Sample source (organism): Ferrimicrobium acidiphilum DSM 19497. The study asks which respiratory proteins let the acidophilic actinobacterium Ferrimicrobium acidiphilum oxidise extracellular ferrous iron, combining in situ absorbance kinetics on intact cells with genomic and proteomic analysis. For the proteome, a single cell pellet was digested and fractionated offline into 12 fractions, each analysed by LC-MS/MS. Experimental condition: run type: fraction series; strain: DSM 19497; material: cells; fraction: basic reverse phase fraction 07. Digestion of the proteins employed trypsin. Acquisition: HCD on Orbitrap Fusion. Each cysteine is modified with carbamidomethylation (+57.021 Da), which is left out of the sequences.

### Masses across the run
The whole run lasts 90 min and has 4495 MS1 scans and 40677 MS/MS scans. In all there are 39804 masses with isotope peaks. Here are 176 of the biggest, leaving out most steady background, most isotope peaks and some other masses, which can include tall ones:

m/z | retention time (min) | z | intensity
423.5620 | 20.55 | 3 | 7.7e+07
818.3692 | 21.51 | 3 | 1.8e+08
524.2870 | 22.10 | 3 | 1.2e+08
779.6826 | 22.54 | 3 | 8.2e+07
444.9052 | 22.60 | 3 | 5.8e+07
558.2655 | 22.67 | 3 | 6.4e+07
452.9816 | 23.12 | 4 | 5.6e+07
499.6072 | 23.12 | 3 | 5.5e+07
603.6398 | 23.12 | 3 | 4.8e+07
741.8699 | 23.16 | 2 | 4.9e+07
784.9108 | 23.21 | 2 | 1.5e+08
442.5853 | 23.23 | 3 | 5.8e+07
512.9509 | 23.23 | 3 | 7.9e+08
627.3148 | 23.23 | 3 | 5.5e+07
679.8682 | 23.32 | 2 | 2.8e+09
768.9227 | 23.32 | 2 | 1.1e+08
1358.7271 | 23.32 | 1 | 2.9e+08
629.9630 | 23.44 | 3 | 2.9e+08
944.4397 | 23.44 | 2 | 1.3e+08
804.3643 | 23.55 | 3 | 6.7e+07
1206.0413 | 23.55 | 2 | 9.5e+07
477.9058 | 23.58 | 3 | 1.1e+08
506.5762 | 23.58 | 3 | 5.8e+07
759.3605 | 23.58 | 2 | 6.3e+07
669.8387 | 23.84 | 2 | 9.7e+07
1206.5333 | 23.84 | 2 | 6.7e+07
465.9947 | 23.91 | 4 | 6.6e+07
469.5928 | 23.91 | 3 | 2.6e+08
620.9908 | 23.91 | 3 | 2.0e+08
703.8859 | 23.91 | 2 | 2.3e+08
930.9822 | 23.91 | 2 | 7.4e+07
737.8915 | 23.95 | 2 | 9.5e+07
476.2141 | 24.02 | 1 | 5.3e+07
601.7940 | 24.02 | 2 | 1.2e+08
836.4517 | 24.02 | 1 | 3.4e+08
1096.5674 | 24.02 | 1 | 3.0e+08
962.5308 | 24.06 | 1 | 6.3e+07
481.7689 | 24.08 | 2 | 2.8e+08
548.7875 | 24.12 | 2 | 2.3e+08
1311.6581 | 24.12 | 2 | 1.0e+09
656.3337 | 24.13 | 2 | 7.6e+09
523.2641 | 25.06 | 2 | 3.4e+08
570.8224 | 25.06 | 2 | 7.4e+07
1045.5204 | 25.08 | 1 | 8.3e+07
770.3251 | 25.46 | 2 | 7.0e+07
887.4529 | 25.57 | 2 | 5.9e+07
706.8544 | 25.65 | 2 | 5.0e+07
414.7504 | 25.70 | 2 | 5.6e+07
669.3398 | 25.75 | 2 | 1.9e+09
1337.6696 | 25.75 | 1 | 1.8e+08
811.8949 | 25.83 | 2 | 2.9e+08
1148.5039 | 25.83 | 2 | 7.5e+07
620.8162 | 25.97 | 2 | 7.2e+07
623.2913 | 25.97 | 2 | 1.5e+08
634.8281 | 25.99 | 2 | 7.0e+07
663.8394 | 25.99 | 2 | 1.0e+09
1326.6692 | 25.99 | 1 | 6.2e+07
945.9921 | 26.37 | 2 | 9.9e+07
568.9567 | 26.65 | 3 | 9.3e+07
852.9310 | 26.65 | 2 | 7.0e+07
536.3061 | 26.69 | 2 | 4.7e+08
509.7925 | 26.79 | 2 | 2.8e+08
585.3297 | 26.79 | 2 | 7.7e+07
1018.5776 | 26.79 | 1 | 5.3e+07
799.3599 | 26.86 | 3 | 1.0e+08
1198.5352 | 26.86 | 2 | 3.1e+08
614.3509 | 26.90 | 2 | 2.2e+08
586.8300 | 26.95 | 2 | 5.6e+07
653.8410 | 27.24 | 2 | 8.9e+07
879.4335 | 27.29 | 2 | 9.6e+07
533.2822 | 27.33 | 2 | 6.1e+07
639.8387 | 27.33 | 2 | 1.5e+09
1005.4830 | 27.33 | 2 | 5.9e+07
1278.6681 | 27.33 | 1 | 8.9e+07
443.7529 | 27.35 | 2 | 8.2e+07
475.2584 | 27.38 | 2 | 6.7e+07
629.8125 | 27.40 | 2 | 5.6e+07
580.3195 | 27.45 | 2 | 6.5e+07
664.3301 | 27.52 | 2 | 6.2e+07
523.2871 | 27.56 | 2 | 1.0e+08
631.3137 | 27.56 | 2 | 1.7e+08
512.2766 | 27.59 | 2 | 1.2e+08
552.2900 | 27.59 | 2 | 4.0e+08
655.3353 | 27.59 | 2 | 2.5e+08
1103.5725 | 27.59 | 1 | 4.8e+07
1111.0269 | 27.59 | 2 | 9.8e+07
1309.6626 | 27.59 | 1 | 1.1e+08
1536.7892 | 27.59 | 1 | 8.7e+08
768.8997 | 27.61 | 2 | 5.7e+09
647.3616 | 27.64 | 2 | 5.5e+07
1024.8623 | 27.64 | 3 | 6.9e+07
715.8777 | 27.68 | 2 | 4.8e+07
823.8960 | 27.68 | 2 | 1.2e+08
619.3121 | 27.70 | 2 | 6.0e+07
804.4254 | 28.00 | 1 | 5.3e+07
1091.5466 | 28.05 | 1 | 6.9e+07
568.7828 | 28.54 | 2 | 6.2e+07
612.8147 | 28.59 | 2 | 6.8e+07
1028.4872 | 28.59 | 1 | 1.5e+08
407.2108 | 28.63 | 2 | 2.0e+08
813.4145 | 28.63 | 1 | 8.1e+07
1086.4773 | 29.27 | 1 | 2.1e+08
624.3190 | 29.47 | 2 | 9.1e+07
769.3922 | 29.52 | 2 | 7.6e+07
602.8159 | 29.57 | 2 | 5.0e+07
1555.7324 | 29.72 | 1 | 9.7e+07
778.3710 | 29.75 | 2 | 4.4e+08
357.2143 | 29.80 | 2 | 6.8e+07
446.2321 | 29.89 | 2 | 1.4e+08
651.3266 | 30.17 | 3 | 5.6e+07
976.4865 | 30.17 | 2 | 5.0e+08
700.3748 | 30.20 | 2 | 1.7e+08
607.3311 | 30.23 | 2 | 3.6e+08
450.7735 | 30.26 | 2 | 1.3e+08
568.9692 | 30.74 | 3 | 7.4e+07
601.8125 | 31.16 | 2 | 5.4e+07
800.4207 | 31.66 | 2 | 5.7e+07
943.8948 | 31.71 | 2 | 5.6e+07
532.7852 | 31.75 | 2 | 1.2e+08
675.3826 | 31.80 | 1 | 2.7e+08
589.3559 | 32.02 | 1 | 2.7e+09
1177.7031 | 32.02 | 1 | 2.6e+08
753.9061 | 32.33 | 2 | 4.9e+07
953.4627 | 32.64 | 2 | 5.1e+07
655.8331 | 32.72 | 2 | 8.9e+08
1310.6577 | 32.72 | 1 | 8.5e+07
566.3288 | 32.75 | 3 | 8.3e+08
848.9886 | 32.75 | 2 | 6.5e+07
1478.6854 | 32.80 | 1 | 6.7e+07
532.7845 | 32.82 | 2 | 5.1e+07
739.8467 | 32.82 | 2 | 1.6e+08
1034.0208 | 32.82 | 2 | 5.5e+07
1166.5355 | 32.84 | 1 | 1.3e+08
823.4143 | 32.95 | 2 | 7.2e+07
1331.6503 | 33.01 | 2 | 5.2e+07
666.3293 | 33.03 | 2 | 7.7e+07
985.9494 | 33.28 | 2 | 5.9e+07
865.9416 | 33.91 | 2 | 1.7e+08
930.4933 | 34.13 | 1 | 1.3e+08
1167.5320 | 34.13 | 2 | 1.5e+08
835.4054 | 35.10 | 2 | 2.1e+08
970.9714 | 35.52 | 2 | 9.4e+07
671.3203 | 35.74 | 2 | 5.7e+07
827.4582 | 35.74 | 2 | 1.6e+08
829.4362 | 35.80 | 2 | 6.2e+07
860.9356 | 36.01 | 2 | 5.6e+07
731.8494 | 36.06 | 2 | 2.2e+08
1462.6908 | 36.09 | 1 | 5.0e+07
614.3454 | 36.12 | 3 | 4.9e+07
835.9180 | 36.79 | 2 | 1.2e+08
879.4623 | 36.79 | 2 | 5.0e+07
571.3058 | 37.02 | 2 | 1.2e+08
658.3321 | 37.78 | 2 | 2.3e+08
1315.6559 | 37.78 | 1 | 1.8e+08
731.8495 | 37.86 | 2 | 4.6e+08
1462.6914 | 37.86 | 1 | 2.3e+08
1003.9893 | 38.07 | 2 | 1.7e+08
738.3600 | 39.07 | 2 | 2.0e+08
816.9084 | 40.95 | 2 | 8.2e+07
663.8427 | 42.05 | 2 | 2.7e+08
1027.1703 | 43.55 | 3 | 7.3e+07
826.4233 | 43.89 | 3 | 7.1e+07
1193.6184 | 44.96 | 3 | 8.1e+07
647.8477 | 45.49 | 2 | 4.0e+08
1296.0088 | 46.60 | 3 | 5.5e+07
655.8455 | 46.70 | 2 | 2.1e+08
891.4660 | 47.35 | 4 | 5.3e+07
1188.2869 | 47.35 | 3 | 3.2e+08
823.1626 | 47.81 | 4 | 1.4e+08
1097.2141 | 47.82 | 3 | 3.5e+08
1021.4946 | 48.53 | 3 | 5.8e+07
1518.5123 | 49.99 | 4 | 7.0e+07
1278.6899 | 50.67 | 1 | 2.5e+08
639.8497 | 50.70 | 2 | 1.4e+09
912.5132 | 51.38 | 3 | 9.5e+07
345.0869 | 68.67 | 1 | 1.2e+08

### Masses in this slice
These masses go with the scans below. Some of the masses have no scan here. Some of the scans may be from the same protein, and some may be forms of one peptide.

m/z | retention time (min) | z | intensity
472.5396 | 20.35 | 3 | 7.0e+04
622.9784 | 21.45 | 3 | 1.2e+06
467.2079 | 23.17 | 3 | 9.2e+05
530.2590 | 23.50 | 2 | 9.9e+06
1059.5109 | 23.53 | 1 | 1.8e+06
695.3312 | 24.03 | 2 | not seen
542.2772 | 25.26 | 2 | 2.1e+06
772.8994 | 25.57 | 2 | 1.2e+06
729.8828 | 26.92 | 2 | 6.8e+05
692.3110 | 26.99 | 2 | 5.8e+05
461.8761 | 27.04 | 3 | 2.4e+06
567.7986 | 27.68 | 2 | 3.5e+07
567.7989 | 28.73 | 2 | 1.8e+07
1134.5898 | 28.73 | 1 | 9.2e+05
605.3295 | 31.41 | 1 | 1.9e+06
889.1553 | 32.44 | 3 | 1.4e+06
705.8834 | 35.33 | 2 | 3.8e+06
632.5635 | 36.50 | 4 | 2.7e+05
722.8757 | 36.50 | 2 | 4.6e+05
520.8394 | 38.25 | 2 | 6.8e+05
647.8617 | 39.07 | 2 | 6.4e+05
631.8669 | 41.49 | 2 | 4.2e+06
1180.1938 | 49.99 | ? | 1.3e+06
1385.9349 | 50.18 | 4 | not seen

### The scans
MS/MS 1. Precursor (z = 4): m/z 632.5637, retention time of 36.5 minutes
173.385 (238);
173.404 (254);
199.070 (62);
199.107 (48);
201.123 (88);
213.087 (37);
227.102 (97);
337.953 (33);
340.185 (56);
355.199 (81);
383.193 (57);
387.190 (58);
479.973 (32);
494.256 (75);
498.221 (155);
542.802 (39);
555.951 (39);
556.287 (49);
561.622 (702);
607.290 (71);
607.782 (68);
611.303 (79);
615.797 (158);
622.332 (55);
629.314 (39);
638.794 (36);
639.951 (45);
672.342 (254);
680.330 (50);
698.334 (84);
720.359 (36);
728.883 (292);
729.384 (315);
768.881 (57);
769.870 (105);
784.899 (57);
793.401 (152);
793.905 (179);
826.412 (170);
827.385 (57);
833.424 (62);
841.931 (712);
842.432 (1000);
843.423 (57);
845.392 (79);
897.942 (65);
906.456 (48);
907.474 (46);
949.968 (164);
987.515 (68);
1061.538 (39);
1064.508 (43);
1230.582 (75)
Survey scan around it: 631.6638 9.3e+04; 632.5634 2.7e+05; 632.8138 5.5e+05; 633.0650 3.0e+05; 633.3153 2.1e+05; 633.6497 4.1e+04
Top candidate: ETGLDLSEPELIQDLHDGDRFK (confidence 90%)
From: Putative metallo-hydrolase (FEAC_23150, A0A0D8FUJ2)
Matched peaks:
173.385 (238) = ?;
173.404 (254) = ?;
199.070 (62) = ?;
199.107 (48) = internal EP-CO;
201.123 (88) = internal LS;
213.087 (37) = b2-H2O;
227.102 (97) = internal EP;
337.953 (33) = ?;
340.185 (56) = internal PEL;
355.199 (81) = ?;
383.193 (57) = b4-H2O;
387.190 (58) = internal TGLD;
479.973 (32) = ?;
494.256 (75) = y8++;
498.221 (155) = b5-H2O;
542.802 (39) = ?;
555.951 (39) = ?;
556.287 (49) = ?;
561.622 (702) = y14+++;
607.290 (71) = y10-NH3++;
607.782 (68) = ?;
611.303 (79) = b6-H2O;
615.797 (158) = y10++;
622.332 (55) = y5;
629.314 (39) = b6;
638.794 (36) = ?;
639.951 (45) = ?;
672.342 (254) = y11++;
680.330 (50) = ?;
698.334 (84) = b7-H2O;
720.359 (36) = ?;
728.883 (292) = y12++;
729.384 (315) = y12++ isotope;
768.881 (57) = ?;
769.870 (105) = ?;
784.899 (57) = y13-NH3++;
793.401 (152) = y13++;
793.905 (179) = y13++ isotope;
826.412 (170) = ?;
827.385 (57) = b8-H2O;
833.424 (62) = y14-NH3++;
841.931 (712) = y14++;
842.432 (1000) = y14++ isotope;
843.423 (57) = ?;
845.392 (79) = b8;
897.942 (65) = y15-NH3++;
906.456 (48) = y15++;
907.474 (46) = ?;
949.968 (164) = y16++;
987.515 (68) = ?;
1061.538 (39) = ?;
1064.508 (43) = ?;
1230.582 (75) = y10

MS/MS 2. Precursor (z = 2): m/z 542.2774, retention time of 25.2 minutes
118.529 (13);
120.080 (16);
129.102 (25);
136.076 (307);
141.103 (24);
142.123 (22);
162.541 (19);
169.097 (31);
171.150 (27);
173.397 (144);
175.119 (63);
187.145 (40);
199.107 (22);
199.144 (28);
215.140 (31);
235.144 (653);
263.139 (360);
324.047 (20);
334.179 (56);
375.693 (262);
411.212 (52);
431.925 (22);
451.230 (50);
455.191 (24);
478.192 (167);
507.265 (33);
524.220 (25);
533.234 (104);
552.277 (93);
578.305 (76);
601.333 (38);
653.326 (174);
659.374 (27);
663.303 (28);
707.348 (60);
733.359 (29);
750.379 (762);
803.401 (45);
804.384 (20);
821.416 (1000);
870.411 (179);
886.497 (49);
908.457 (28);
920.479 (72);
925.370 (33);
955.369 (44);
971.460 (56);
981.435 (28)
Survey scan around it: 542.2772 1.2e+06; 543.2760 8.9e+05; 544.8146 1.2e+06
Top candidate: YVAPTTFER (confidence 99%)
From: 1-acyl-sn-glycerol-3-phosphate acyltransferase (plsC2, A0A0D8FSB2)
Matched peaks:
118.529 (13) = ?;
120.080 (16) = imm(F);
129.102 (25) = ?;
136.076 (307) = imm(Y);
141.103 (24) = internal AP-CO;
142.123 (22) = ?;
162.541 (19) = ?;
169.097 (31) = internal AP;
171.150 (27) = ?;
173.397 (144) = ?;
175.119 (63) = y1;
187.145 (40) = ?;
199.107 (22) = internal PT;
199.144 (28) = ?;
215.140 (31) = ?;
235.144 (653) = a2;
263.139 (360) = b2;
324.047 (20) = ?;
334.179 (56) = b3;
375.693 (262) = y6++;
411.212 (52) = y7++;
431.925 (22) = ?;
451.230 (50) = y3;
455.191 (24) = ?;
478.192 (167) = ?;
507.265 (33) = ?;
524.220 (25) = ?;
533.234 (104) = ?;
552.277 (93) = y4;
578.305 (76) = ?;
601.333 (38) = ?;
653.326 (174) = y5;
659.374 (27) = ?;
663.303 (28) = ?;
707.348 (60) = ?;
733.359 (29) = y6-NH3;
750.379 (762) = y6;
803.401 (45) = y7-H2O;
804.384 (20) = y7-NH3;
821.416 (1000) = y7;
870.411 (179) = ?;
886.497 (49) = ?;
908.457 (28) = ?;
920.479 (72) = y8;
925.370 (33) = ?;
955.369 (44) = ?;
971.460 (56) = ?;
981.435 (28) = ?

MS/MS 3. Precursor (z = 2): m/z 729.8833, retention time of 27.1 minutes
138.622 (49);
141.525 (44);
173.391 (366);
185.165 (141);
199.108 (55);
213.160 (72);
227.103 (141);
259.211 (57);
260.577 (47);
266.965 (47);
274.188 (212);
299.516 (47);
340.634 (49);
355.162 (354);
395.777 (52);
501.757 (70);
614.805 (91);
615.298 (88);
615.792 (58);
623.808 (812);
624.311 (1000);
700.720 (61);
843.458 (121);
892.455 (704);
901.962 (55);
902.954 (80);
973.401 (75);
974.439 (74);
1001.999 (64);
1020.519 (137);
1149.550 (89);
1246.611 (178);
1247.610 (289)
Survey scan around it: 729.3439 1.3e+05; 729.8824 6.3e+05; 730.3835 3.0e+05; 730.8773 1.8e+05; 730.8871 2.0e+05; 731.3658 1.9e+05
Top candidate: VIPEQPTAAYDVR (confidence 90%)
From: Putative propionyl-CoA carboxylase beta chain 5 (accD51, A0A0D8FYL5)
Matched peaks:
138.622 (49) = ?;
141.525 (44) = ?;
173.391 (366) = ?;
185.165 (141) = a2;
199.108 (55) = internal PT;
213.160 (72) = b2;
227.103 (141) = internal PE;
259.211 (57) = ?;
260.577 (47) = ?;
266.965 (47) = ?;
274.188 (212) = y2;
299.516 (47) = ?;
340.634 (49) = ?;
355.162 (354) = internal PEQ;
395.777 (52) = ?;
501.757 (70) = y9-H2O++;
614.805 (91) = y11-H2O++;
615.298 (88) = y11-NH3++;
615.792 (58) = ?;
623.808 (812) = y11++;
624.311 (1000) = y11++ isotope;
700.720 (61) = ?;
843.458 (121) = ?;
892.455 (704) = y8;
901.962 (55) = ?;
902.954 (80) = ?;
973.401 (75) = ?;
974.439 (74) = ?;
1001.999 (64) = ?;
1020.519 (137) = y9;
1149.550 (89) = y10;
1246.611 (178) = y11;
1247.610 (289) = ?

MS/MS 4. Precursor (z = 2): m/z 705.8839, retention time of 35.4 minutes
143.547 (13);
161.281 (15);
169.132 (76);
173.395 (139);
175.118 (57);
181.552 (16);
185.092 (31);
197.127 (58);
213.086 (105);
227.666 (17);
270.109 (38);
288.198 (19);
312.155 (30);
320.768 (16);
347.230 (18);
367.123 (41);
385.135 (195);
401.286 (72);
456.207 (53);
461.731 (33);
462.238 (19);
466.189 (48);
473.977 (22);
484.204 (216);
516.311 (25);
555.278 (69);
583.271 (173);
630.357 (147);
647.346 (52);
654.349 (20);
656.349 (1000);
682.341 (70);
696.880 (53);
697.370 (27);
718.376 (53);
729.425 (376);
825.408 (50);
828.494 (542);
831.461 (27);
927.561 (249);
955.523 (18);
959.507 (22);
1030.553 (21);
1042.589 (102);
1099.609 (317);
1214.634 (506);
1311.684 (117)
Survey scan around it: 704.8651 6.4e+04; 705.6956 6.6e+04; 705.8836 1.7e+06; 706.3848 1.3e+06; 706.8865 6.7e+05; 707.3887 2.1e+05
Top candidate: VPDGDVVVNDLIR (confidence 99%)
From: Glutamate--tRNA ligase (gltX, A0A0D8FW12)
Matched peaks:
143.547 (13) = ?;
161.281 (15) = ?;
169.132 (76) = a2;
173.395 (139) = ?;
175.118 (57) = y1;
181.552 (16) = ?;
185.092 (31) = internal PD-CO;
197.127 (58) = b2;
213.086 (105) = internal PD;
227.666 (17) = ?;
270.109 (38) = internal PDG;
288.198 (19) = ?;
312.155 (30) = b3;
320.768 (16) = ?;
347.230 (18) = ?;
367.123 (41) = ?;
385.135 (195) = internal PDGD;
401.286 (72) = y3;
456.207 (53) = a5;
461.731 (33) = ?;
462.238 (19) = ?;
466.189 (48) = b5-H2O;
473.977 (22) = ?;
484.204 (216) = b5;
516.311 (25) = y4;
555.278 (69) = a6;
583.271 (173) = b6;
630.357 (147) = y5;
647.346 (52) = y12-H2O++;
654.349 (20) = a7;
656.349 (1000) = y12++;
682.341 (70) = b7;
696.880 (53) = p-H2O++;
697.370 (27) = p-NH3++;
718.376 (53) = ?;
729.425 (376) = y6;
825.408 (50) = ?;
828.494 (542) = y7;
831.461 (27) = ?;
927.561 (249) = y8;
955.523 (18) = ?;
959.507 (22) = ?;
1030.553 (21) = ?;
1042.589 (102) = y9;
1099.609 (317) = y10;
1214.634 (506) = y11;
1311.684 (117) = y12
Likely also present: AGGPVKGEEPYAQLIDDVTR (3+), giving 718.376 y6, 825.408 b9, 831.461 y7, 1030.553 y9

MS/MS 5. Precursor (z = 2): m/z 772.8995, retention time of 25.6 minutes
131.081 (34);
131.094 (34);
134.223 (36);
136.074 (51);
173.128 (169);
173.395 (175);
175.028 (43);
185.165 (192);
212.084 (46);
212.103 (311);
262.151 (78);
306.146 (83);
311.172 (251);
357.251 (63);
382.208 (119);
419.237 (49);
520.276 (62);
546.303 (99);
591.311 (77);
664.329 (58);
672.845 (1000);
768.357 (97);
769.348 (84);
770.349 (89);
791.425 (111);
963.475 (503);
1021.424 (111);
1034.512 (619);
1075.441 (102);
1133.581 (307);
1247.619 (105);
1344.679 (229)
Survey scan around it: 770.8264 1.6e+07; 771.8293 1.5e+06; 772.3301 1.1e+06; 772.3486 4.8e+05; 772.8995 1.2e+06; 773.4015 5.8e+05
Top candidate: TVPNVAGDSLATASNK (confidence 99%)
From: non-specific serine/threonine protein kinase (pknB1, A0A0D8FTE6)
Matched peaks:
131.081 (34) = ?;
131.094 (34) = ?;
134.223 (36) = ?;
136.074 (51) = ?;
173.128 (169) = a2;
173.395 (175) = ?;
175.028 (43) = ?;
185.165 (192) = ?;
212.084 (46) = ?;
212.103 (311) = internal PN;
262.151 (78) = ?;
306.146 (83) = ?;
311.172 (251) = internal VPN;
357.251 (63) = ?;
382.208 (119) = internal PNVA;
419.237 (49) = ?;
520.276 (62) = y5;
546.303 (99) = ?;
591.311 (77) = y6;
664.329 (58) = y14-NH3++;
672.845 (1000) = y14++;
768.357 (97) = ?;
769.348 (84) = ?;
770.349 (89) = ?;
791.425 (111) = y8;
963.475 (503) = y10;
1021.424 (111) = ?;
1034.512 (619) = y11;
1075.441 (102) = ?;
1133.581 (307) = y12;
1247.619 (105) = y13;
1344.679 (229) = y14

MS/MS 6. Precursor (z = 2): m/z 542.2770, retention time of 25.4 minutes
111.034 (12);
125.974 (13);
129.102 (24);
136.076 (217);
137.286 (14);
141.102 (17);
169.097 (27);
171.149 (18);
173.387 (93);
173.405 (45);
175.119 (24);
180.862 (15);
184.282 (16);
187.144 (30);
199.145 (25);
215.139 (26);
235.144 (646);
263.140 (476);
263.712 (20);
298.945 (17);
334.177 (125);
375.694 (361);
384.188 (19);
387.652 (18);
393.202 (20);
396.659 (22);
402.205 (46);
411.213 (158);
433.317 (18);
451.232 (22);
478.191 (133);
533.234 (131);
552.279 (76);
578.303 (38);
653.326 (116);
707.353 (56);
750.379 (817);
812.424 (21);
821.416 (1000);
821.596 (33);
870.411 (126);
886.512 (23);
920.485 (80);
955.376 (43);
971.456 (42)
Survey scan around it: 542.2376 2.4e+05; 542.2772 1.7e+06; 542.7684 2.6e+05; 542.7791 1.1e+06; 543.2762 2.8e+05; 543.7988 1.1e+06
The same precursor as scan 2 and at about the same time. Recurring here: that scan's y3, y4, y5, y6, y6++, y7, y7++ and y8.
Top candidate: YVAPTTFER (confidence 99%)
From: 1-acyl-sn-glycerol-3-phosphate acyltransferase (plsC2, A0A0D8FSB2)
Matched peaks:
111.034 (12) = ?;
125.974 (13) = ?;
129.102 (24) = ?;
136.076 (217) = imm(Y);
137.286 (14) = ?;
141.102 (17) = internal AP-CO;
169.097 (27) = internal AP;
171.149 (18) = ?;
173.387 (93) = ?;
173.405 (45) = ?;
175.119 (24) = y1;
180.862 (15) = ?;
184.282 (16) = ?;
187.144 (30) = ?;
199.145 (25) = ?;
215.139 (26) = ?;
235.144 (646) = a2;
263.140 (476) = b2;
263.712 (20) = ?;
298.945 (17) = ?;
334.177 (125) = b3;
375.694 (361) = y6++;
384.188 (19) = ?;
387.652 (18) = ?;
393.202 (20) = ?;
396.659 (22) = ?;
402.205 (46) = y7-H2O++;
411.213 (158) = y7++;
433.317 (18) = ?;
451.232 (22) = y3;
478.191 (133) = ?;
533.234 (131) = ?;
552.279 (76) = y4;
578.303 (38) = ?;
653.326 (116) = y5;
707.353 (56) = ?;
750.379 (817) = y6;
812.424 (21) = ?;
821.416 (1000) = y7;
821.596 (33) = ?;
870.411 (126) = ?;
886.512 (23) = ?;
920.485 (80) = y8;
955.376 (43) = ?;
971.456 (42) = ?

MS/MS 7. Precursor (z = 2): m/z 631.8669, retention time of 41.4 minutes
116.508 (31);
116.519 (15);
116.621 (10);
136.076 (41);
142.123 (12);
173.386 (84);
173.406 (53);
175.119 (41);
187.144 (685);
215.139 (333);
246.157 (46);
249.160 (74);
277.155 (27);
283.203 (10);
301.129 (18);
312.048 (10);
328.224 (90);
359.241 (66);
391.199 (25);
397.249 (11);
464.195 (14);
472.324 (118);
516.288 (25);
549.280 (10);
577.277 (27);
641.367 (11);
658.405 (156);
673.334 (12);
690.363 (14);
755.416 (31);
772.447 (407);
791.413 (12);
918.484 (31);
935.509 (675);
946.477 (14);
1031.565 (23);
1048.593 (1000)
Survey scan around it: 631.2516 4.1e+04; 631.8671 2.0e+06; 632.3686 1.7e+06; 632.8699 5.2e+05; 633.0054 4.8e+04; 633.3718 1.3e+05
Top candidate: TILYNWLIAR (confidence 99%)
From: Glutamate--tRNA ligase (gltX, A0A0D8FW12)
Matched peaks:
116.508 (31) = ?;
116.519 (15) = ?;
116.621 (10) = ?;
136.076 (41) = imm(Y);
142.123 (12) = ?;
173.386 (84) = ?;
173.406 (53) = ?;
175.119 (41) = y1;
187.144 (685) = a2;
215.139 (333) = b2;
246.157 (46) = y2;
249.160 (74) = internal LY-CO;
277.155 (27) = internal LY;
283.203 (10) = ?;
301.129 (18) = internal NW;
312.048 (10) = ?;
328.224 (90) = b3;
359.241 (66) = y3;
391.199 (25) = internal LYN;
397.249 (11) = ?;
464.195 (14) = internal YNW;
472.324 (118) = y4;
516.288 (25) = y8-NH3++;
549.280 (10) = ?;
577.277 (27) = internal LYNW;
641.367 (11) = ?;
658.405 (156) = y5;
673.334 (12) = ?;
690.363 (14) = ?;
755.416 (31) = y6-NH3;
772.447 (407) = y6;
791.413 (12) = b6;
918.484 (31) = y7-NH3;
935.509 (675) = y7;
946.477 (14) = ?;
1031.565 (23) = y8-NH3;
1048.593 (1000) = y8

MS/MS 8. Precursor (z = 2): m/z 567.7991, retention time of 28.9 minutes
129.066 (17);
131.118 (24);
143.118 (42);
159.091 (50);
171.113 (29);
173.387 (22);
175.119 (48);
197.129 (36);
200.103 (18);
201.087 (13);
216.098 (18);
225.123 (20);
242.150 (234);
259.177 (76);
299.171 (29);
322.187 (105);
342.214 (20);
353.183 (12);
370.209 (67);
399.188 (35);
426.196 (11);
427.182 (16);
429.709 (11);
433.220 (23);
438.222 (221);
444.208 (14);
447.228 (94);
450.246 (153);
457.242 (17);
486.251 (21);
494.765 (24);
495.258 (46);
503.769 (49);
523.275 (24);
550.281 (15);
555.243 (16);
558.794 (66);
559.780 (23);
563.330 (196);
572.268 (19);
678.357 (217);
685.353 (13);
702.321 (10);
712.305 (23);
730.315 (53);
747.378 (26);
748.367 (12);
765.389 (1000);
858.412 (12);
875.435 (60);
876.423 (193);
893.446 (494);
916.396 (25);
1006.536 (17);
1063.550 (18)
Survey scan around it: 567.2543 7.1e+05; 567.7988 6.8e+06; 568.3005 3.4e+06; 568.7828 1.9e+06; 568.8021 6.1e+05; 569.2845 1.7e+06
Top candidate: AGLQSN(+0.98)IQFR (confidence 99%)
From: non-specific serine/threonine protein kinase (pknB1, A0A0D8FTE6)
Matched peaks:
129.066 (17) = b2;
131.118 (24) = ?;
143.118 (42) = internal GL-CO;
159.091 (50) = ?;
171.113 (29) = internal GL;
173.387 (22) = ?;
175.119 (48) = y1;
197.129 (36) = ?;
200.103 (18) = ?;
201.087 (13) = ?;
216.098 (18) = internal QS;
225.123 (20) = ?;
242.150 (234) = b3;
259.177 (76) = ?;
299.171 (29) = internal GLQ;
322.187 (105) = y2;
342.214 (20) = a4;
353.183 (12) = b4-NH3;
370.209 (67) = b4;
399.188 (35) = ?;
426.196 (11) = ?;
427.182 (16) = ?;
429.709 (11) = ?;
433.220 (23) = y3-NH3;
438.222 (221) = y7-H2O++;
444.208 (14) = internal LQSN(+0.98);
447.228 (94) = y7++;
450.246 (153) = y3;
457.242 (17) = b5;
486.251 (21) = ?;
494.765 (24) = y8-H2O++;
495.258 (46) = y8-NH3++;
503.769 (49) = y8++;
523.275 (24) = y9-H2O++;
550.281 (15) = ?;
555.243 (16) = b6-NH3;
558.794 (66) = p-H2O++;
559.780 (23) = ?;
563.330 (196) = y4;
572.268 (19) = b6;
678.357 (217) = y5;
685.353 (13) = b7;
702.321 (10) = ?;
712.305 (23) = ?;
730.315 (53) = ?;
747.378 (26) = y6-H2O;
748.367 (12) = y6-NH3;
765.389 (1000) = y6;
858.412 (12) = ?;
875.435 (60) = y7-H2O;
876.423 (193) = y7-NH3;
893.446 (494) = y7;
916.396 (25) = ?;
1006.536 (17) = y8;
1063.550 (18) = y9

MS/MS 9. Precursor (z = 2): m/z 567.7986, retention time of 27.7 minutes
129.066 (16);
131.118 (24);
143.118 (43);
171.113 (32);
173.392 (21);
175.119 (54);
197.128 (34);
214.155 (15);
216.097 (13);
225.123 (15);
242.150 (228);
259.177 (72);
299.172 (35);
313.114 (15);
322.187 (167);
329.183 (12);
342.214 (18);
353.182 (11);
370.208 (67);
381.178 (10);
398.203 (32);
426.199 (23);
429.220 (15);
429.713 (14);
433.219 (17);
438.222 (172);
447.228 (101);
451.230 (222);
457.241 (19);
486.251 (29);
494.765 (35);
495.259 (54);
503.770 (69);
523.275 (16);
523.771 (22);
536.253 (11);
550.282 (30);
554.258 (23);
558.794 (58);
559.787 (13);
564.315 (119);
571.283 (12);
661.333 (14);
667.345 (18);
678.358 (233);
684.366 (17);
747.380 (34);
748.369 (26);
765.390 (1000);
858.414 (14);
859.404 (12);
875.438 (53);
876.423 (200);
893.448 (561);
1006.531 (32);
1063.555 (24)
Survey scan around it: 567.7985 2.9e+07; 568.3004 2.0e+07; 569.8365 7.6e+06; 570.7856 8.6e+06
The same precursor as scan 8. A modification may sit on another residue here, which would move the fragments between the two sites. Shared peaks include scan 8's y2, y5, y6, y7, y7++, y8, y8++ and y9.
Top candidate: AGLQSNIQ(+0.98)FR (confidence 99%)
From: non-specific serine/threonine protein kinase (pknB1, A0A0D8FTE6)
Matched peaks:
129.066 (16) = b2;
131.118 (24) = ?;
143.118 (43) = internal GL-CO;
171.113 (32) = internal GL;
173.392 (21) = ?;
175.119 (54) = y1;
197.128 (34) = ?;
214.155 (15) = a3;
216.097 (13) = internal QS;
225.123 (15) = ?;
242.150 (228) = b3;
259.177 (72) = ?;
299.172 (35) = internal GLQ;
313.114 (15) = ?;
322.187 (167) = y2;
329.183 (12) = internal LQS;
342.214 (18) = a4;
353.182 (11) = b4-NH3;
370.208 (67) = b4;
381.178 (10) = ?;
398.203 (32) = ?;
426.199 (23) = ?;
429.220 (15) = ?;
429.713 (14) = ?;
433.219 (17) = y3-H2O;
438.222 (172) = y7-H2O++;
447.228 (101) = y7++;
451.230 (222) = y3;
457.241 (19) = b5;
486.251 (29) = ?;
494.765 (35) = y8-H2O++;
495.259 (54) = y8-NH3++;
503.770 (69) = y8++;
523.275 (16) = y9-H2O++;
523.771 (22) = y9-NH3++;
536.253 (11) = ?;
550.282 (30) = ?;
554.258 (23) = b6-NH3;
558.794 (58) = p-H2O++;
559.787 (13) = ?;
564.315 (119) = y4;
571.283 (12) = b6;
661.333 (14) = y5-NH3;
667.345 (18) = b7-NH3;
678.358 (233) = y5;
684.366 (17) = b7;
747.380 (34) = y6-H2O;
748.369 (26) = y6-NH3;
765.390 (1000) = y6;
858.414 (14) = ?;
859.404 (12) = ?;
875.438 (53) = y7-H2O;
876.423 (200) = y7-NH3;
893.448 (561) = y7;
1006.531 (32) = y8;
1063.555 (24) = y9

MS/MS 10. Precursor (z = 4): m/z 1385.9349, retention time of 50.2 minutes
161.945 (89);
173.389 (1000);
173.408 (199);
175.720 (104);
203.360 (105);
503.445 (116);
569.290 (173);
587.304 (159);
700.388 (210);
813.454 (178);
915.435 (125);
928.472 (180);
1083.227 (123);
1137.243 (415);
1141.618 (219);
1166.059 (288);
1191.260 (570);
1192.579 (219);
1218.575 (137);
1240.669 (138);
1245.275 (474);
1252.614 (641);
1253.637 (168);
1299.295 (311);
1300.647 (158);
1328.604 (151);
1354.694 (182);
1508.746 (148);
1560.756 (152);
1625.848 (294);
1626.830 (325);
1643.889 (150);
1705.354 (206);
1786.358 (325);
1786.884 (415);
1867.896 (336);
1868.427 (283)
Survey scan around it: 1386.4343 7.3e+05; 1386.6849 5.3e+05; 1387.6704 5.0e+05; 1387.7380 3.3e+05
Top candidate: unidentified

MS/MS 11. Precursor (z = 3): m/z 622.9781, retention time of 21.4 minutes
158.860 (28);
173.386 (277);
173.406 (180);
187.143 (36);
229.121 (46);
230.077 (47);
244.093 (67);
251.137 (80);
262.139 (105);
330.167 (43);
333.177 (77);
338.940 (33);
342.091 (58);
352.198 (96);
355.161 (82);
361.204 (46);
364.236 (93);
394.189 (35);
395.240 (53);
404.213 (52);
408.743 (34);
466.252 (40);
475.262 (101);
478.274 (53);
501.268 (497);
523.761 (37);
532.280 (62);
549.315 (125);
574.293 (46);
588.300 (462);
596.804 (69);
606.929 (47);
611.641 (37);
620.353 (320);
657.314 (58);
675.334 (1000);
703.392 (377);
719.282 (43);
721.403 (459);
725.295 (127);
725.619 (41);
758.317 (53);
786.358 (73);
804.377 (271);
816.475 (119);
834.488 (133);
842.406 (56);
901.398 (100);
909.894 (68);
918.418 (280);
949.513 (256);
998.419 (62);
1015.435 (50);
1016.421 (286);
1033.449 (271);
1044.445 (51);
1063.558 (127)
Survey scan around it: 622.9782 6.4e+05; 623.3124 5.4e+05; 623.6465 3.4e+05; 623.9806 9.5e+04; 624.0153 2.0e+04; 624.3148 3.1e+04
Top candidate: ILHNAATLDNESSPAADK (confidence 99%)
From: Acyl-ACP thioesterase (FEAC_00260, A0A0D8FYX6)
Matched peaks:
158.860 (28) = ?;
173.386 (277) = ?;
173.406 (180) = ?;
187.143 (36) = ?;
229.121 (46) = internal LD;
230.077 (47) = internal DN;
244.093 (67) = internal NE;
251.137 (80) = y5++;
262.139 (105) = y2;
330.167 (43) = internal TLD;
333.177 (77) = y3;
338.940 (33) = ?;
342.091 (58) = ?;
352.198 (96) = b7-H2O++;
355.161 (82) = internal PAAD;
361.204 (46) = b7++;
364.236 (93) = b3;
394.189 (35) = ?;
395.240 (53) = ?;
404.213 (52) = y4;
408.743 (34) = b8-H2O++;
466.252 (40) = b9-H2O++;
475.262 (101) = b9++;
478.274 (53) = b4;
501.268 (497) = y5;
523.761 (37) = b10-NH3++;
532.280 (62) = b10++;
549.315 (125) = b5;
574.293 (46) = ?;
588.300 (462) = y6;
596.804 (69) = b11++;
606.929 (47) = ?;
611.641 (37) = ?;
620.353 (320) = b6;
657.314 (58) = y7-H2O;
675.334 (1000) = y7;
703.392 (377) = b7-H2O;
719.282 (43) = ?;
721.403 (459) = b7;
725.295 (127) = ?;
725.619 (41) = ?;
758.317 (53) = ?;
786.358 (73) = y8-H2O;
804.377 (271) = y8;
816.475 (119) = b8-H2O;
834.488 (133) = b8;
842.406 (56) = ?;
901.398 (100) = y9-NH3;
909.894 (68) = ?;
918.418 (280) = y9;
949.513 (256) = b9;
998.419 (62) = ?;
1015.435 (50) = y10-H2O;
1016.421 (286) = y10-NH3;
1033.449 (271) = y10;
1044.445 (51) = ?;
1063.558 (127) = b10

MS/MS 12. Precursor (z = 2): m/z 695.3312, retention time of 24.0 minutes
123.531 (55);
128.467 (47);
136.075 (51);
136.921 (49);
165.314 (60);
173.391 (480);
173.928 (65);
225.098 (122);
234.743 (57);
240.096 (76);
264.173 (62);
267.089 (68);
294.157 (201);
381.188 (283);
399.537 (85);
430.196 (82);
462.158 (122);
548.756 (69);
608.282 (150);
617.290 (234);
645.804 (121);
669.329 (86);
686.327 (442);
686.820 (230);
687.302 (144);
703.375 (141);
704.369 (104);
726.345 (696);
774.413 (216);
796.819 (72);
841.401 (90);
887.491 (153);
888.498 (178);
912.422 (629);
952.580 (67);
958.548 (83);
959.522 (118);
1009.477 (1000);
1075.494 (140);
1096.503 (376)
Top candidate: VGHSPAFFDEQR (confidence 99%)
From: Glutamate--tRNA ligase (gltX, A0A0D8FW12)
Matched peaks:
123.531 (55) = ?;
128.467 (47) = ?;
136.075 (51) = ?;
136.921 (49) = ?;
165.314 (60) = ?;
173.391 (480) = ?;
173.928 (65) = ?;
225.098 (122) = internal HS;
234.743 (57) = ?;
240.096 (76) = ?;
264.173 (62) = ?;
267.089 (68) = ?;
294.157 (201) = b3;
381.188 (283) = b4;
399.537 (85) = ?;
430.196 (82) = ?;
462.158 (122) = ?;
548.756 (69) = y9++;
608.282 (150) = b11++;
617.290 (234) = y10++;
645.804 (121) = y11++;
669.329 (86) = ?;
686.327 (442) = p-H2O++;
686.820 (230) = p-NH3++;
687.302 (144) = ?;
703.375 (141) = ?;
704.369 (104) = ?;
726.345 (696) = ?;
774.413 (216) = ?;
796.819 (72) = ?;
841.401 (90) = y6;
887.491 (153) = ?;
888.498 (178) = ?;
912.422 (629) = y7;
952.580 (67) = ?;
958.548 (83) = ?;
959.522 (118) = ?;
1009.477 (1000) = y8;
1075.494 (140) = ?;
1096.503 (376) = y9

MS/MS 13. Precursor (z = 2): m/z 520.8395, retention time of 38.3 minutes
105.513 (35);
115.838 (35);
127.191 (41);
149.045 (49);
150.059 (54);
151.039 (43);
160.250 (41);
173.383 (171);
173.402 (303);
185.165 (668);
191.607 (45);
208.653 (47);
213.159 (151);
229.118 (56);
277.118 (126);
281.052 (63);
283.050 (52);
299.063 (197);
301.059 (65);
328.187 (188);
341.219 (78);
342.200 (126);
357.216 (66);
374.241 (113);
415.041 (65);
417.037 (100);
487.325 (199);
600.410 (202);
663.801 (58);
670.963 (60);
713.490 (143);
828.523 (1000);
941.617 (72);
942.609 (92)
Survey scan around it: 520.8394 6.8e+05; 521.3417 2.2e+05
Top candidate: none found

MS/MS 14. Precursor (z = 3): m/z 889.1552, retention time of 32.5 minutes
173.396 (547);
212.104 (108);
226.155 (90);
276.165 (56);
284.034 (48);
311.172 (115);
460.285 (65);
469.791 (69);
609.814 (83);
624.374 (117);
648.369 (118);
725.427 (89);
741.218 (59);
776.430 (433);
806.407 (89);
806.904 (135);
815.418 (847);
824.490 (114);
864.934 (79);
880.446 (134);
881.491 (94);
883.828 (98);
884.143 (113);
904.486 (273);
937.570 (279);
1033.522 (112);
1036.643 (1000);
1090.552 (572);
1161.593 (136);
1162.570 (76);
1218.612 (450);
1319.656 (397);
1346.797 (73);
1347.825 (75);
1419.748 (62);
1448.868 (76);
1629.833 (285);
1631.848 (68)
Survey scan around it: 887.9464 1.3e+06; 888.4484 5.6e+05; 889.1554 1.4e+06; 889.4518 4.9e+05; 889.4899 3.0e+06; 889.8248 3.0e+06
Top candidate: PKPTVTTVLVPNVTGAGEQGATSALTR (confidence 99%)
From: non-specific serine/threonine protein kinase (pknB1, A0A0D8FTE6)
Matched peaks:
173.396 (547) = ?;
212.104 (108) = internal PN;
226.155 (90) = b2;
276.165 (56) = y2;
284.034 (48) = ?;
311.172 (115) = internal VPN;
460.285 (65) = y4;
469.791 (69) = ?;
609.814 (83) = y13++;
624.374 (117) = b6;
648.369 (118) = y6;
725.427 (89) = b7;
741.218 (59) = ?;
776.430 (433) = y8;
806.407 (89) = y17-H2O++;
806.904 (135) = y17-NH3++;
815.418 (847) = y17++;
824.490 (114) = b8;
864.934 (79) = ?;
880.446 (134) = ?;
881.491 (94) = b18++;
883.828 (98) = ?;
884.143 (113) = ?;
904.486 (273) = y9;
937.570 (279) = b9;
1033.522 (112) = y10;
1036.643 (1000) = b10;
1090.552 (572) = y11;
1161.593 (136) = y12;
1162.570 (76) = ?;
1218.612 (450) = y13;
1319.656 (397) = y14;
1346.797 (73) = b13;
1347.825 (75) = ?;
1419.748 (62) = ?;
1448.868 (76) = ?;
1629.833 (285) = y17;
1631.848 (68) = ?

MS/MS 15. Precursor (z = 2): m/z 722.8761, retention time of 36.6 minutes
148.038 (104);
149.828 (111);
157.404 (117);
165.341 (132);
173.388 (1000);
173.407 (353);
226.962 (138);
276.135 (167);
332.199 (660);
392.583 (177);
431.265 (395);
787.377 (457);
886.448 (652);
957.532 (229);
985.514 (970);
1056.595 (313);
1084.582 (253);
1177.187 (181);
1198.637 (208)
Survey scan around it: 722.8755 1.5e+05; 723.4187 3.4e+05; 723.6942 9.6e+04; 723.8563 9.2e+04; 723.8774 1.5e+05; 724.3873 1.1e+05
Top candidate: FRVPDGDVVVNDL (confidence 90%)
From: Glutamate--tRNA ligase (gltX, A0A0D8FW12)
Matched peaks:
148.038 (104) = ?;
149.828 (111) = ?;
157.404 (117) = ?;
165.341 (132) = ?;
173.388 (1000) = ?;
173.407 (353) = ?;
226.962 (138) = ?;
276.135 (167) = ?;
332.199 (660) = ?;
392.583 (177) = ?;
431.265 (395) = ?;
787.377 (457) = b7;
886.448 (652) = b8;
957.532 (229) = ?;
985.514 (970) = b9;
1056.595 (313) = a10;
1084.582 (253) = b10;
1177.187 (181) = ?;
1198.637 (208) = b11

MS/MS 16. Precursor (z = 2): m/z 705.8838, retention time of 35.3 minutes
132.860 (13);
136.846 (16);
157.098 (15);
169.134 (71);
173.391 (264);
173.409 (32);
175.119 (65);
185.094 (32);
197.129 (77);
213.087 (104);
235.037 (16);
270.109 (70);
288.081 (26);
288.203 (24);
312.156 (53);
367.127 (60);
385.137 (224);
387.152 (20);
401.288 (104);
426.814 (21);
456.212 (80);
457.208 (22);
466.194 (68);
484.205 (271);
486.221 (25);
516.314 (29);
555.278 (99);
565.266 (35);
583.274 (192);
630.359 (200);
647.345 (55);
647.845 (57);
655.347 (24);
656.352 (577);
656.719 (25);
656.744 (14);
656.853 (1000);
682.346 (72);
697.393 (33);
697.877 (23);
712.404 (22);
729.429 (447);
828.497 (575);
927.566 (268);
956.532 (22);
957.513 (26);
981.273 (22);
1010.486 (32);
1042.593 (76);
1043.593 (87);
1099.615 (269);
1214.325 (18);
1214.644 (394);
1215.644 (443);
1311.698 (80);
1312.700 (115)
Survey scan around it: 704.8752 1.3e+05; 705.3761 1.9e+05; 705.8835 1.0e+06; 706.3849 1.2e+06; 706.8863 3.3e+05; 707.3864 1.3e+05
Same precursor as scan 4 and at about the same time. Shared peaks include that scan's y6, y7, y8, y9, y10, y11, y12 and y12++.
Top candidate: VPDGDVVVNDLIR (confidence 99%)
From: Glutamate--tRNA ligase (gltX, A0A0D8FW12)
Matched peaks:
132.860 (13) = ?;
136.846 (16) = ?;
157.098 (15) = ?;
169.134 (71) = a2;
173.391 (264) = ?;
173.409 (32) = ?;
175.119 (65) = y1;
185.094 (32) = internal PD-CO;
197.129 (77) = b2;
213.087 (104) = internal PD;
235.037 (16) = ?;
270.109 (70) = internal PDG;
288.081 (26) = ?;
288.203 (24) = y2;
312.156 (53) = b3;
367.127 (60) = ?;
385.137 (224) = internal PDGD;
387.152 (20) = internal DGDV;
401.288 (104) = y3;
426.814 (21) = ?;
456.212 (80) = a5;
457.208 (22) = ?;
466.194 (68) = b5-H2O;
484.205 (271) = b5;
486.221 (25) = ?;
516.314 (29) = y4;
555.278 (99) = a6;
565.266 (35) = b6-H2O;
583.274 (192) = b6;
630.359 (200) = y5;
647.345 (55) = y12-H2O++;
647.845 (57) = y12-NH3++;
655.347 (24) = ?;
656.352 (577) = y12++;
656.719 (25) = ?;
656.744 (14) = ?;
656.853 (1000) = ?;
682.346 (72) = b7;
697.393 (33) = ?;
697.877 (23) = ?;
712.404 (22) = y6-NH3;
729.429 (447) = y6;
828.497 (575) = y7;
927.566 (268) = y8;
956.532 (22) = ?;
957.513 (26) = ?;
981.273 (22) = ?;
1010.486 (32) = b10;
1042.593 (76) = y9;
1043.593 (87) = y9 isotope;
1099.615 (269) = y10;
1214.325 (18) = ?;
1214.644 (394) = y11;
1215.644 (443) = y11 isotope;
1311.698 (80) = y12;
1312.700 (115) = y12 isotope

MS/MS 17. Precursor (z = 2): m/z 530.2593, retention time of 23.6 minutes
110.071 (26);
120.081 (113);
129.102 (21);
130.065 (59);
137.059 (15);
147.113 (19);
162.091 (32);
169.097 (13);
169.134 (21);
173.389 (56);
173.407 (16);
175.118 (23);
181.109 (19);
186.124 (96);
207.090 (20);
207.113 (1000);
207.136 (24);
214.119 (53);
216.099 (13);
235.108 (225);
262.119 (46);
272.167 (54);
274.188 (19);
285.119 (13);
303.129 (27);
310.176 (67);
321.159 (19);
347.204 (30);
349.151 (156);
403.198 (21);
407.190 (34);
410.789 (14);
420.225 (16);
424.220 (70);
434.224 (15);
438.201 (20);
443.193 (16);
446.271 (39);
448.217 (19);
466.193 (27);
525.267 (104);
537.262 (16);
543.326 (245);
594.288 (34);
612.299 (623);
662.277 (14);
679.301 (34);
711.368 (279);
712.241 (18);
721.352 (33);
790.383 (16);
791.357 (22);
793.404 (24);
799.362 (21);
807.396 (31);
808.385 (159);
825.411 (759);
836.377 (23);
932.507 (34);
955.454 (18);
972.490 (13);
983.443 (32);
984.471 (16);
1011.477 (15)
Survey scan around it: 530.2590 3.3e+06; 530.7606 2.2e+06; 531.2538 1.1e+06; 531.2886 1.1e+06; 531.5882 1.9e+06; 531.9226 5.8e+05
Top candidate: SFNVSTNYK (confidence 99%)
From: non-specific serine/threonine protein kinase (pknB1, A0A0D8FTE6)
Matched peaks:
110.071 (26) = ?;
120.081 (113) = imm(F);
129.102 (21) = y1-H2O;
130.065 (59) = ?;
137.059 (15) = ?;
147.113 (19) = y1;
162.091 (32) = ?;
169.097 (13) = ?;
169.134 (21) = ?;
173.389 (56) = ?;
173.407 (16) = ?;
175.118 (23) = ?;
181.109 (19) = ?;
186.124 (96) = internal NV-CO;
207.090 (20) = ?;
207.113 (1000) = a2;
207.136 (24) = ?;
214.119 (53) = internal NV;
216.099 (13) = internal TN;
235.108 (225) = b2;
262.119 (46) = internal FN;
272.167 (54) = ?;
274.188 (19) = ?;
285.119 (13) = internal STN-H2O;
303.129 (27) = internal STN;
310.176 (67) = y2;
321.159 (19) = a3;
347.204 (30) = ?;
349.151 (156) = b3;
403.198 (21) = ?;
407.190 (34) = y3-NH3;
410.789 (14) = ?;
420.225 (16) = a4;
424.220 (70) = y3;
434.224 (15) = ?;
438.201 (20) = ?;
443.193 (16) = ?;
446.271 (39) = ?;
448.217 (19) = b4;
466.193 (27) = internal STNY;
525.267 (104) = y4;
537.262 (16) = ?;
543.326 (245) = ?;
594.288 (34) = y5-H2O;
612.299 (623) = y5;
662.277 (14) = ?;
679.301 (34) = ?;
711.368 (279) = y6;
712.241 (18) = ?;
721.352 (33) = ?;
790.383 (16) = ?;
791.357 (22) = ?;
793.404 (24) = ?;
799.362 (21) = ?;
807.396 (31) = y7-H2O;
808.385 (159) = y7-NH3;
825.411 (759) = y7;
836.377 (23) = ?;
932.507 (34) = ?;
955.454 (18) = y8-NH3;
972.490 (13) = ?;
983.443 (32) = ?;
984.471 (16) = ?;
1011.477 (15) = ?

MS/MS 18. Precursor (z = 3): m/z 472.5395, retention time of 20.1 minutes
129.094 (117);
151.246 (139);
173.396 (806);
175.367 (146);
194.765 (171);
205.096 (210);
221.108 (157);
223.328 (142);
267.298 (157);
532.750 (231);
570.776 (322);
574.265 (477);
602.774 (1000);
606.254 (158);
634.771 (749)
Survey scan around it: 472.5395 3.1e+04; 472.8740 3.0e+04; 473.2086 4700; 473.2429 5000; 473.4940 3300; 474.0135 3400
Top candidate: FGM(+15.99)DM(+15.99)GDRDIAR (confidence 90%)
From: L-glyceraldehyde 3-phosphate reductase (gpr2, A0A0D8FTV8)
Matched peaks:
129.094 (117) = ?;
151.246 (139) = ?;
173.396 (806) = ?;
175.367 (146) = ?;
194.765 (171) = ?;
205.096 (210) = b2;
221.108 (157) = ?;
223.328 (142) = ?;
267.298 (157) = ?;
532.750 (231) = y9++;
570.776 (322) = ?;
574.265 (477) = y10-CH4SO++;
602.774 (1000) = y11-CH4SO++;
606.254 (158) = y10++;
634.771 (749) = y11++

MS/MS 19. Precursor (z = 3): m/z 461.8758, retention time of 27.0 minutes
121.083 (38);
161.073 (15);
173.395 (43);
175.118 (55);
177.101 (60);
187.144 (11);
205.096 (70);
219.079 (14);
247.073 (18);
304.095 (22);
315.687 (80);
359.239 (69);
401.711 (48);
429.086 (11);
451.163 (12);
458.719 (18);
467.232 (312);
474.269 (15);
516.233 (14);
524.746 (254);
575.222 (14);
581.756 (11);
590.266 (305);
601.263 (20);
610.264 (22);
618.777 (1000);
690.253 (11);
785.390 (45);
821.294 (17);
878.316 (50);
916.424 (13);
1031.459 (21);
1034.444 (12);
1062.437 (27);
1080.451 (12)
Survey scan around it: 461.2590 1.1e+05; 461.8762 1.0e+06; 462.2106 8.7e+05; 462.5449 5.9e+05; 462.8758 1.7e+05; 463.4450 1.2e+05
Compared with scan 18, this peptide measures about 31.99 Da lighter. The peaks in common include scan 18's b2. Shifted by that mass, divided by the ion's charge: scan 18's y10++ to 590.266, y11++ to 618.777.
Top candidate: FGMDMGDRDIAR (confidence 99%)
From: L-glyceraldehyde 3-phosphate reductase (gpr2, A0A0D8FTV8)
Matched peaks:
121.083 (38) = ?;
161.073 (15) = ?;
173.395 (43) = ?;
175.118 (55) = y1;
177.101 (60) = a2;
187.144 (11) = ?;
205.096 (70) = b2;
219.079 (14) = internal MD-CO;
247.073 (18) = internal MD;
304.095 (22) = internal GMD;
315.687 (80) = y5++;
359.239 (69) = y3;
401.711 (48) = y7++;
429.086 (11) = ?;
451.163 (12) = b4;
458.719 (18) = y8-NH3++;
467.232 (312) = y8++;
474.269 (15) = y4;
516.233 (14) = y9-NH3++;
524.746 (254) = y9++;
575.222 (14) = ?;
581.756 (11) = y10-NH3++;
590.266 (305) = y10++;
601.263 (20) = ?;
610.264 (22) = y11-NH3++;
618.777 (1000) = y11++;
690.253 (11) = ?;
785.390 (45) = y7-NH3;
821.294 (17) = ?;
878.316 (50) = ?;
916.424 (13) = y8-NH3;
1031.459 (21) = y9-NH3;
1034.444 (12) = ?;
1062.437 (27) = ?;
1080.451 (12) = ?

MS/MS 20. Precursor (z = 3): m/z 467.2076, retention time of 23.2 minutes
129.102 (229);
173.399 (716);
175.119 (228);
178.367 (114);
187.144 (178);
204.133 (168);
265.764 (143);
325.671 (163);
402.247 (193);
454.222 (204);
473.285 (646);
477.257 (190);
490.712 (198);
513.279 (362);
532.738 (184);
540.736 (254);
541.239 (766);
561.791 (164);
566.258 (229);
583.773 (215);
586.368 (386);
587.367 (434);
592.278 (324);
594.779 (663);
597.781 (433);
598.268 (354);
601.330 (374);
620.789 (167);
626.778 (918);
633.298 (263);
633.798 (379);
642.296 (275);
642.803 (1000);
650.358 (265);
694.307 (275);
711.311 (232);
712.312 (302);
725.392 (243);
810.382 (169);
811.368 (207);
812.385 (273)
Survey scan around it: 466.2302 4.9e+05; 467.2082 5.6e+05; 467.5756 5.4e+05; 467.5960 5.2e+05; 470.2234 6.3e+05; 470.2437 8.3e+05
Relative to scan 18, the neutral mass is about 16.00 Da lighter. Recurring here: that scan's y9++. Shifted by that mass, divided by the ion's charge: that scan's y10++ to 598.268, y11++ to 626.778.
Top candidate: FGMDM(+15.99)GDRDIAR (confidence 85%); else FGM(+15.99)DMGDRDIAR (confidence 5%)
From: L-glyceraldehyde 3-phosphate reductase (gpr2, A0A0D8FTV8)
Matched peaks, assuming the first:
129.102 (229) = ?;
173.399 (716) = ?;
175.119 (228) = y1;
178.367 (114) = ?;
187.144 (178) = ?;
204.133 (168) = ?;
265.764 (143) = ?;
325.671 (163) = ?;
402.247 (193) = ?;
454.222 (204) = ?;
473.285 (646) = ?;
477.257 (190) = ?;
490.712 (198) = ?;
513.279 (362) = ?;
532.738 (184) = y9++;
540.736 (254) = ?;
541.239 (766) = ?;
561.791 (164) = ?;
566.258 (229) = ?;
583.773 (215) = ?;
586.368 (386) = ?;
587.367 (434) = ?;
592.278 (324) = ?;
594.779 (663) = y11-CH4SO++;
597.781 (433) = ?;
598.268 (354) = y10++;
601.330 (374) = ?;
620.789 (167) = ?;
626.778 (918) = y11++;
633.298 (263) = ?;
633.798 (379) = ?;
642.296 (275) = ?;
642.803 (1000) = ?;
650.358 (265) = ?;
694.307 (275) = ?;
711.311 (232) = ?;
712.312 (302) = ?;
725.392 (243) = ?;
810.382 (169) = ?;
811.368 (207) = ?;
812.385 (273) = ?

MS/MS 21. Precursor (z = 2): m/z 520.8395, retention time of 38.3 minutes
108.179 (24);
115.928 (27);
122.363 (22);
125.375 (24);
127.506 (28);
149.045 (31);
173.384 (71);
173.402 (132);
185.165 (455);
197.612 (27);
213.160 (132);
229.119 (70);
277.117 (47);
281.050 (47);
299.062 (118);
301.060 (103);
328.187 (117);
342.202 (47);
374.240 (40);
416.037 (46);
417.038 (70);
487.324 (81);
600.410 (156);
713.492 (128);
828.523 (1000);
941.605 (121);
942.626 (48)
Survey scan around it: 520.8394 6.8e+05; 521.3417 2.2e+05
Top candidate: unknown

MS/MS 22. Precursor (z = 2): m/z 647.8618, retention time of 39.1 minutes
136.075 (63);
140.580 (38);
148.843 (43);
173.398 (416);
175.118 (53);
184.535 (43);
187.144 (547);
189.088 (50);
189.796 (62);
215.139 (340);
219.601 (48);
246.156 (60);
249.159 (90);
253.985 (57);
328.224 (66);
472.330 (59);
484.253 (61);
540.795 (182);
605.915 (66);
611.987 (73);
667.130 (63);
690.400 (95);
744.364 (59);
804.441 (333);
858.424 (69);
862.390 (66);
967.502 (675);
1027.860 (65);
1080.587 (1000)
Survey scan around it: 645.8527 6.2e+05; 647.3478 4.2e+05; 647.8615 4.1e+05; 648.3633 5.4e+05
Compared with scan 7, this peptide measures about 31.99 Da heavier. Recurring here: that scan's b2, b3, y1, y2 and y4. Moved by the same mass: that scan's y5 to 690.400, y6 to 804.441, y7 to 967.502, y8 to 1080.587.
Top candidate: TILYNW(+31.99)LIAR (confidence 90%)
From: Glutamate--tRNA ligase (gltX, A0A0D8FW12)
Matched peaks:
136.075 (63) = imm(Y);
140.580 (38) = ?;
148.843 (43) = ?;
173.398 (416) = ?;
175.118 (53) = y1;
184.535 (43) = ?;
187.144 (547) = a2;
189.088 (50) = ?;
189.796 (62) = ?;
215.139 (340) = b2;
219.601 (48) = ?;
246.156 (60) = y2;
249.159 (90) = ?;
253.985 (57) = ?;
328.224 (66) = b3;
472.330 (59) = y4;
484.253 (61) = y7++;
540.795 (182) = y8++;
605.915 (66) = ?;
611.987 (73) = ?;
667.130 (63) = ?;
690.400 (95) = y5;
744.364 (59) = ?;
804.441 (333) = y6;
858.424 (69) = ?;
862.390 (66) = ?;
967.502 (675) = y7;
1027.860 (65) = ?;
1080.587 (1000) = y8

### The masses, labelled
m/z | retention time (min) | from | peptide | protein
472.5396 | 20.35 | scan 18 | FGM(+15.99)DM(+15.99)GDRDIAR | gpr2
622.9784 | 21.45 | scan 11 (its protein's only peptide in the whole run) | ILHNAATLDNESSPAADK | Acyl-ACP thioesterase (A0A0D8FYX6) (rests on one peptide)
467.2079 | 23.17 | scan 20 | FGMDM(+15.99)GDRDIAR (site uncertain) | gpr2
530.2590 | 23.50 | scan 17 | SFNVSTNYK | pknB1
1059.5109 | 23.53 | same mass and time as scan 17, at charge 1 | SFNVSTNYK | pknB1
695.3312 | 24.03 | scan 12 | VGHSPAFFDEQR | gltX
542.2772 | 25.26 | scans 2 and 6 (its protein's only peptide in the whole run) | YVAPTTFER | plsC2 (rests on one peptide)
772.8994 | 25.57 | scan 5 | TVPNVAGDSLATASNK | pknB1
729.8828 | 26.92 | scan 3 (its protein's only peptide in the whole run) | VIPEQPTAAYDVR | accD51 (rests on one peptide)
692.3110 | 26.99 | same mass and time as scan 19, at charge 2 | FGMDMGDRDIAR | gpr2
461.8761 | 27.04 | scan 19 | FGMDMGDRDIAR | gpr2
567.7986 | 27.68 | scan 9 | AGLQSNIQ(+0.98)FR | pknB1
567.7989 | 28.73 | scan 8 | AGLQSN(+0.98)IQFR | pknB1
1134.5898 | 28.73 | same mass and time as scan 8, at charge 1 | AGLQSN(+0.98)IQFR | pknB1
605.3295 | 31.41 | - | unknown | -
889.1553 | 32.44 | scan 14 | PKPTVTTVLVPNVTGAGEQGATSALTR | pknB1
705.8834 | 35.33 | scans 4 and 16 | VPDGDVVVNDLIR | gltX
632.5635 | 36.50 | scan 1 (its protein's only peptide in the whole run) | ETGLDLSEPELIQDLHDGDRFK | Putative metallo-hydrolase (A0A0D8FUJ2) (rests on one peptide)
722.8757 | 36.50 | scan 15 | FRVPDGDVVVNDL | gltX
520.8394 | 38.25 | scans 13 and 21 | unknown | -
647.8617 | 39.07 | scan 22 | TILYNW(+31.99)LIAR | gltX
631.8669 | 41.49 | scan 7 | TILYNWLIAR | gltX
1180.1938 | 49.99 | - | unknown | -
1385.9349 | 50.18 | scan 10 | unknown | -

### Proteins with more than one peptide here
- Scans 4, 7, 12, 15, 16 and 22: 4 peptides of Glutamate--tRNA ligase (gltX, A0A0D8FW12). These scans cover residues 26-35, 140-154 and 289-300 of its 468 residues.
- Scans 5, 8, 9, 14 and 17: 4 peptides of non-specific serine/threonine protein kinase (pknB1, A0A0D8FTE6). These scans cover residues 366-402, 460-468 and 506-521 of its 660 residues.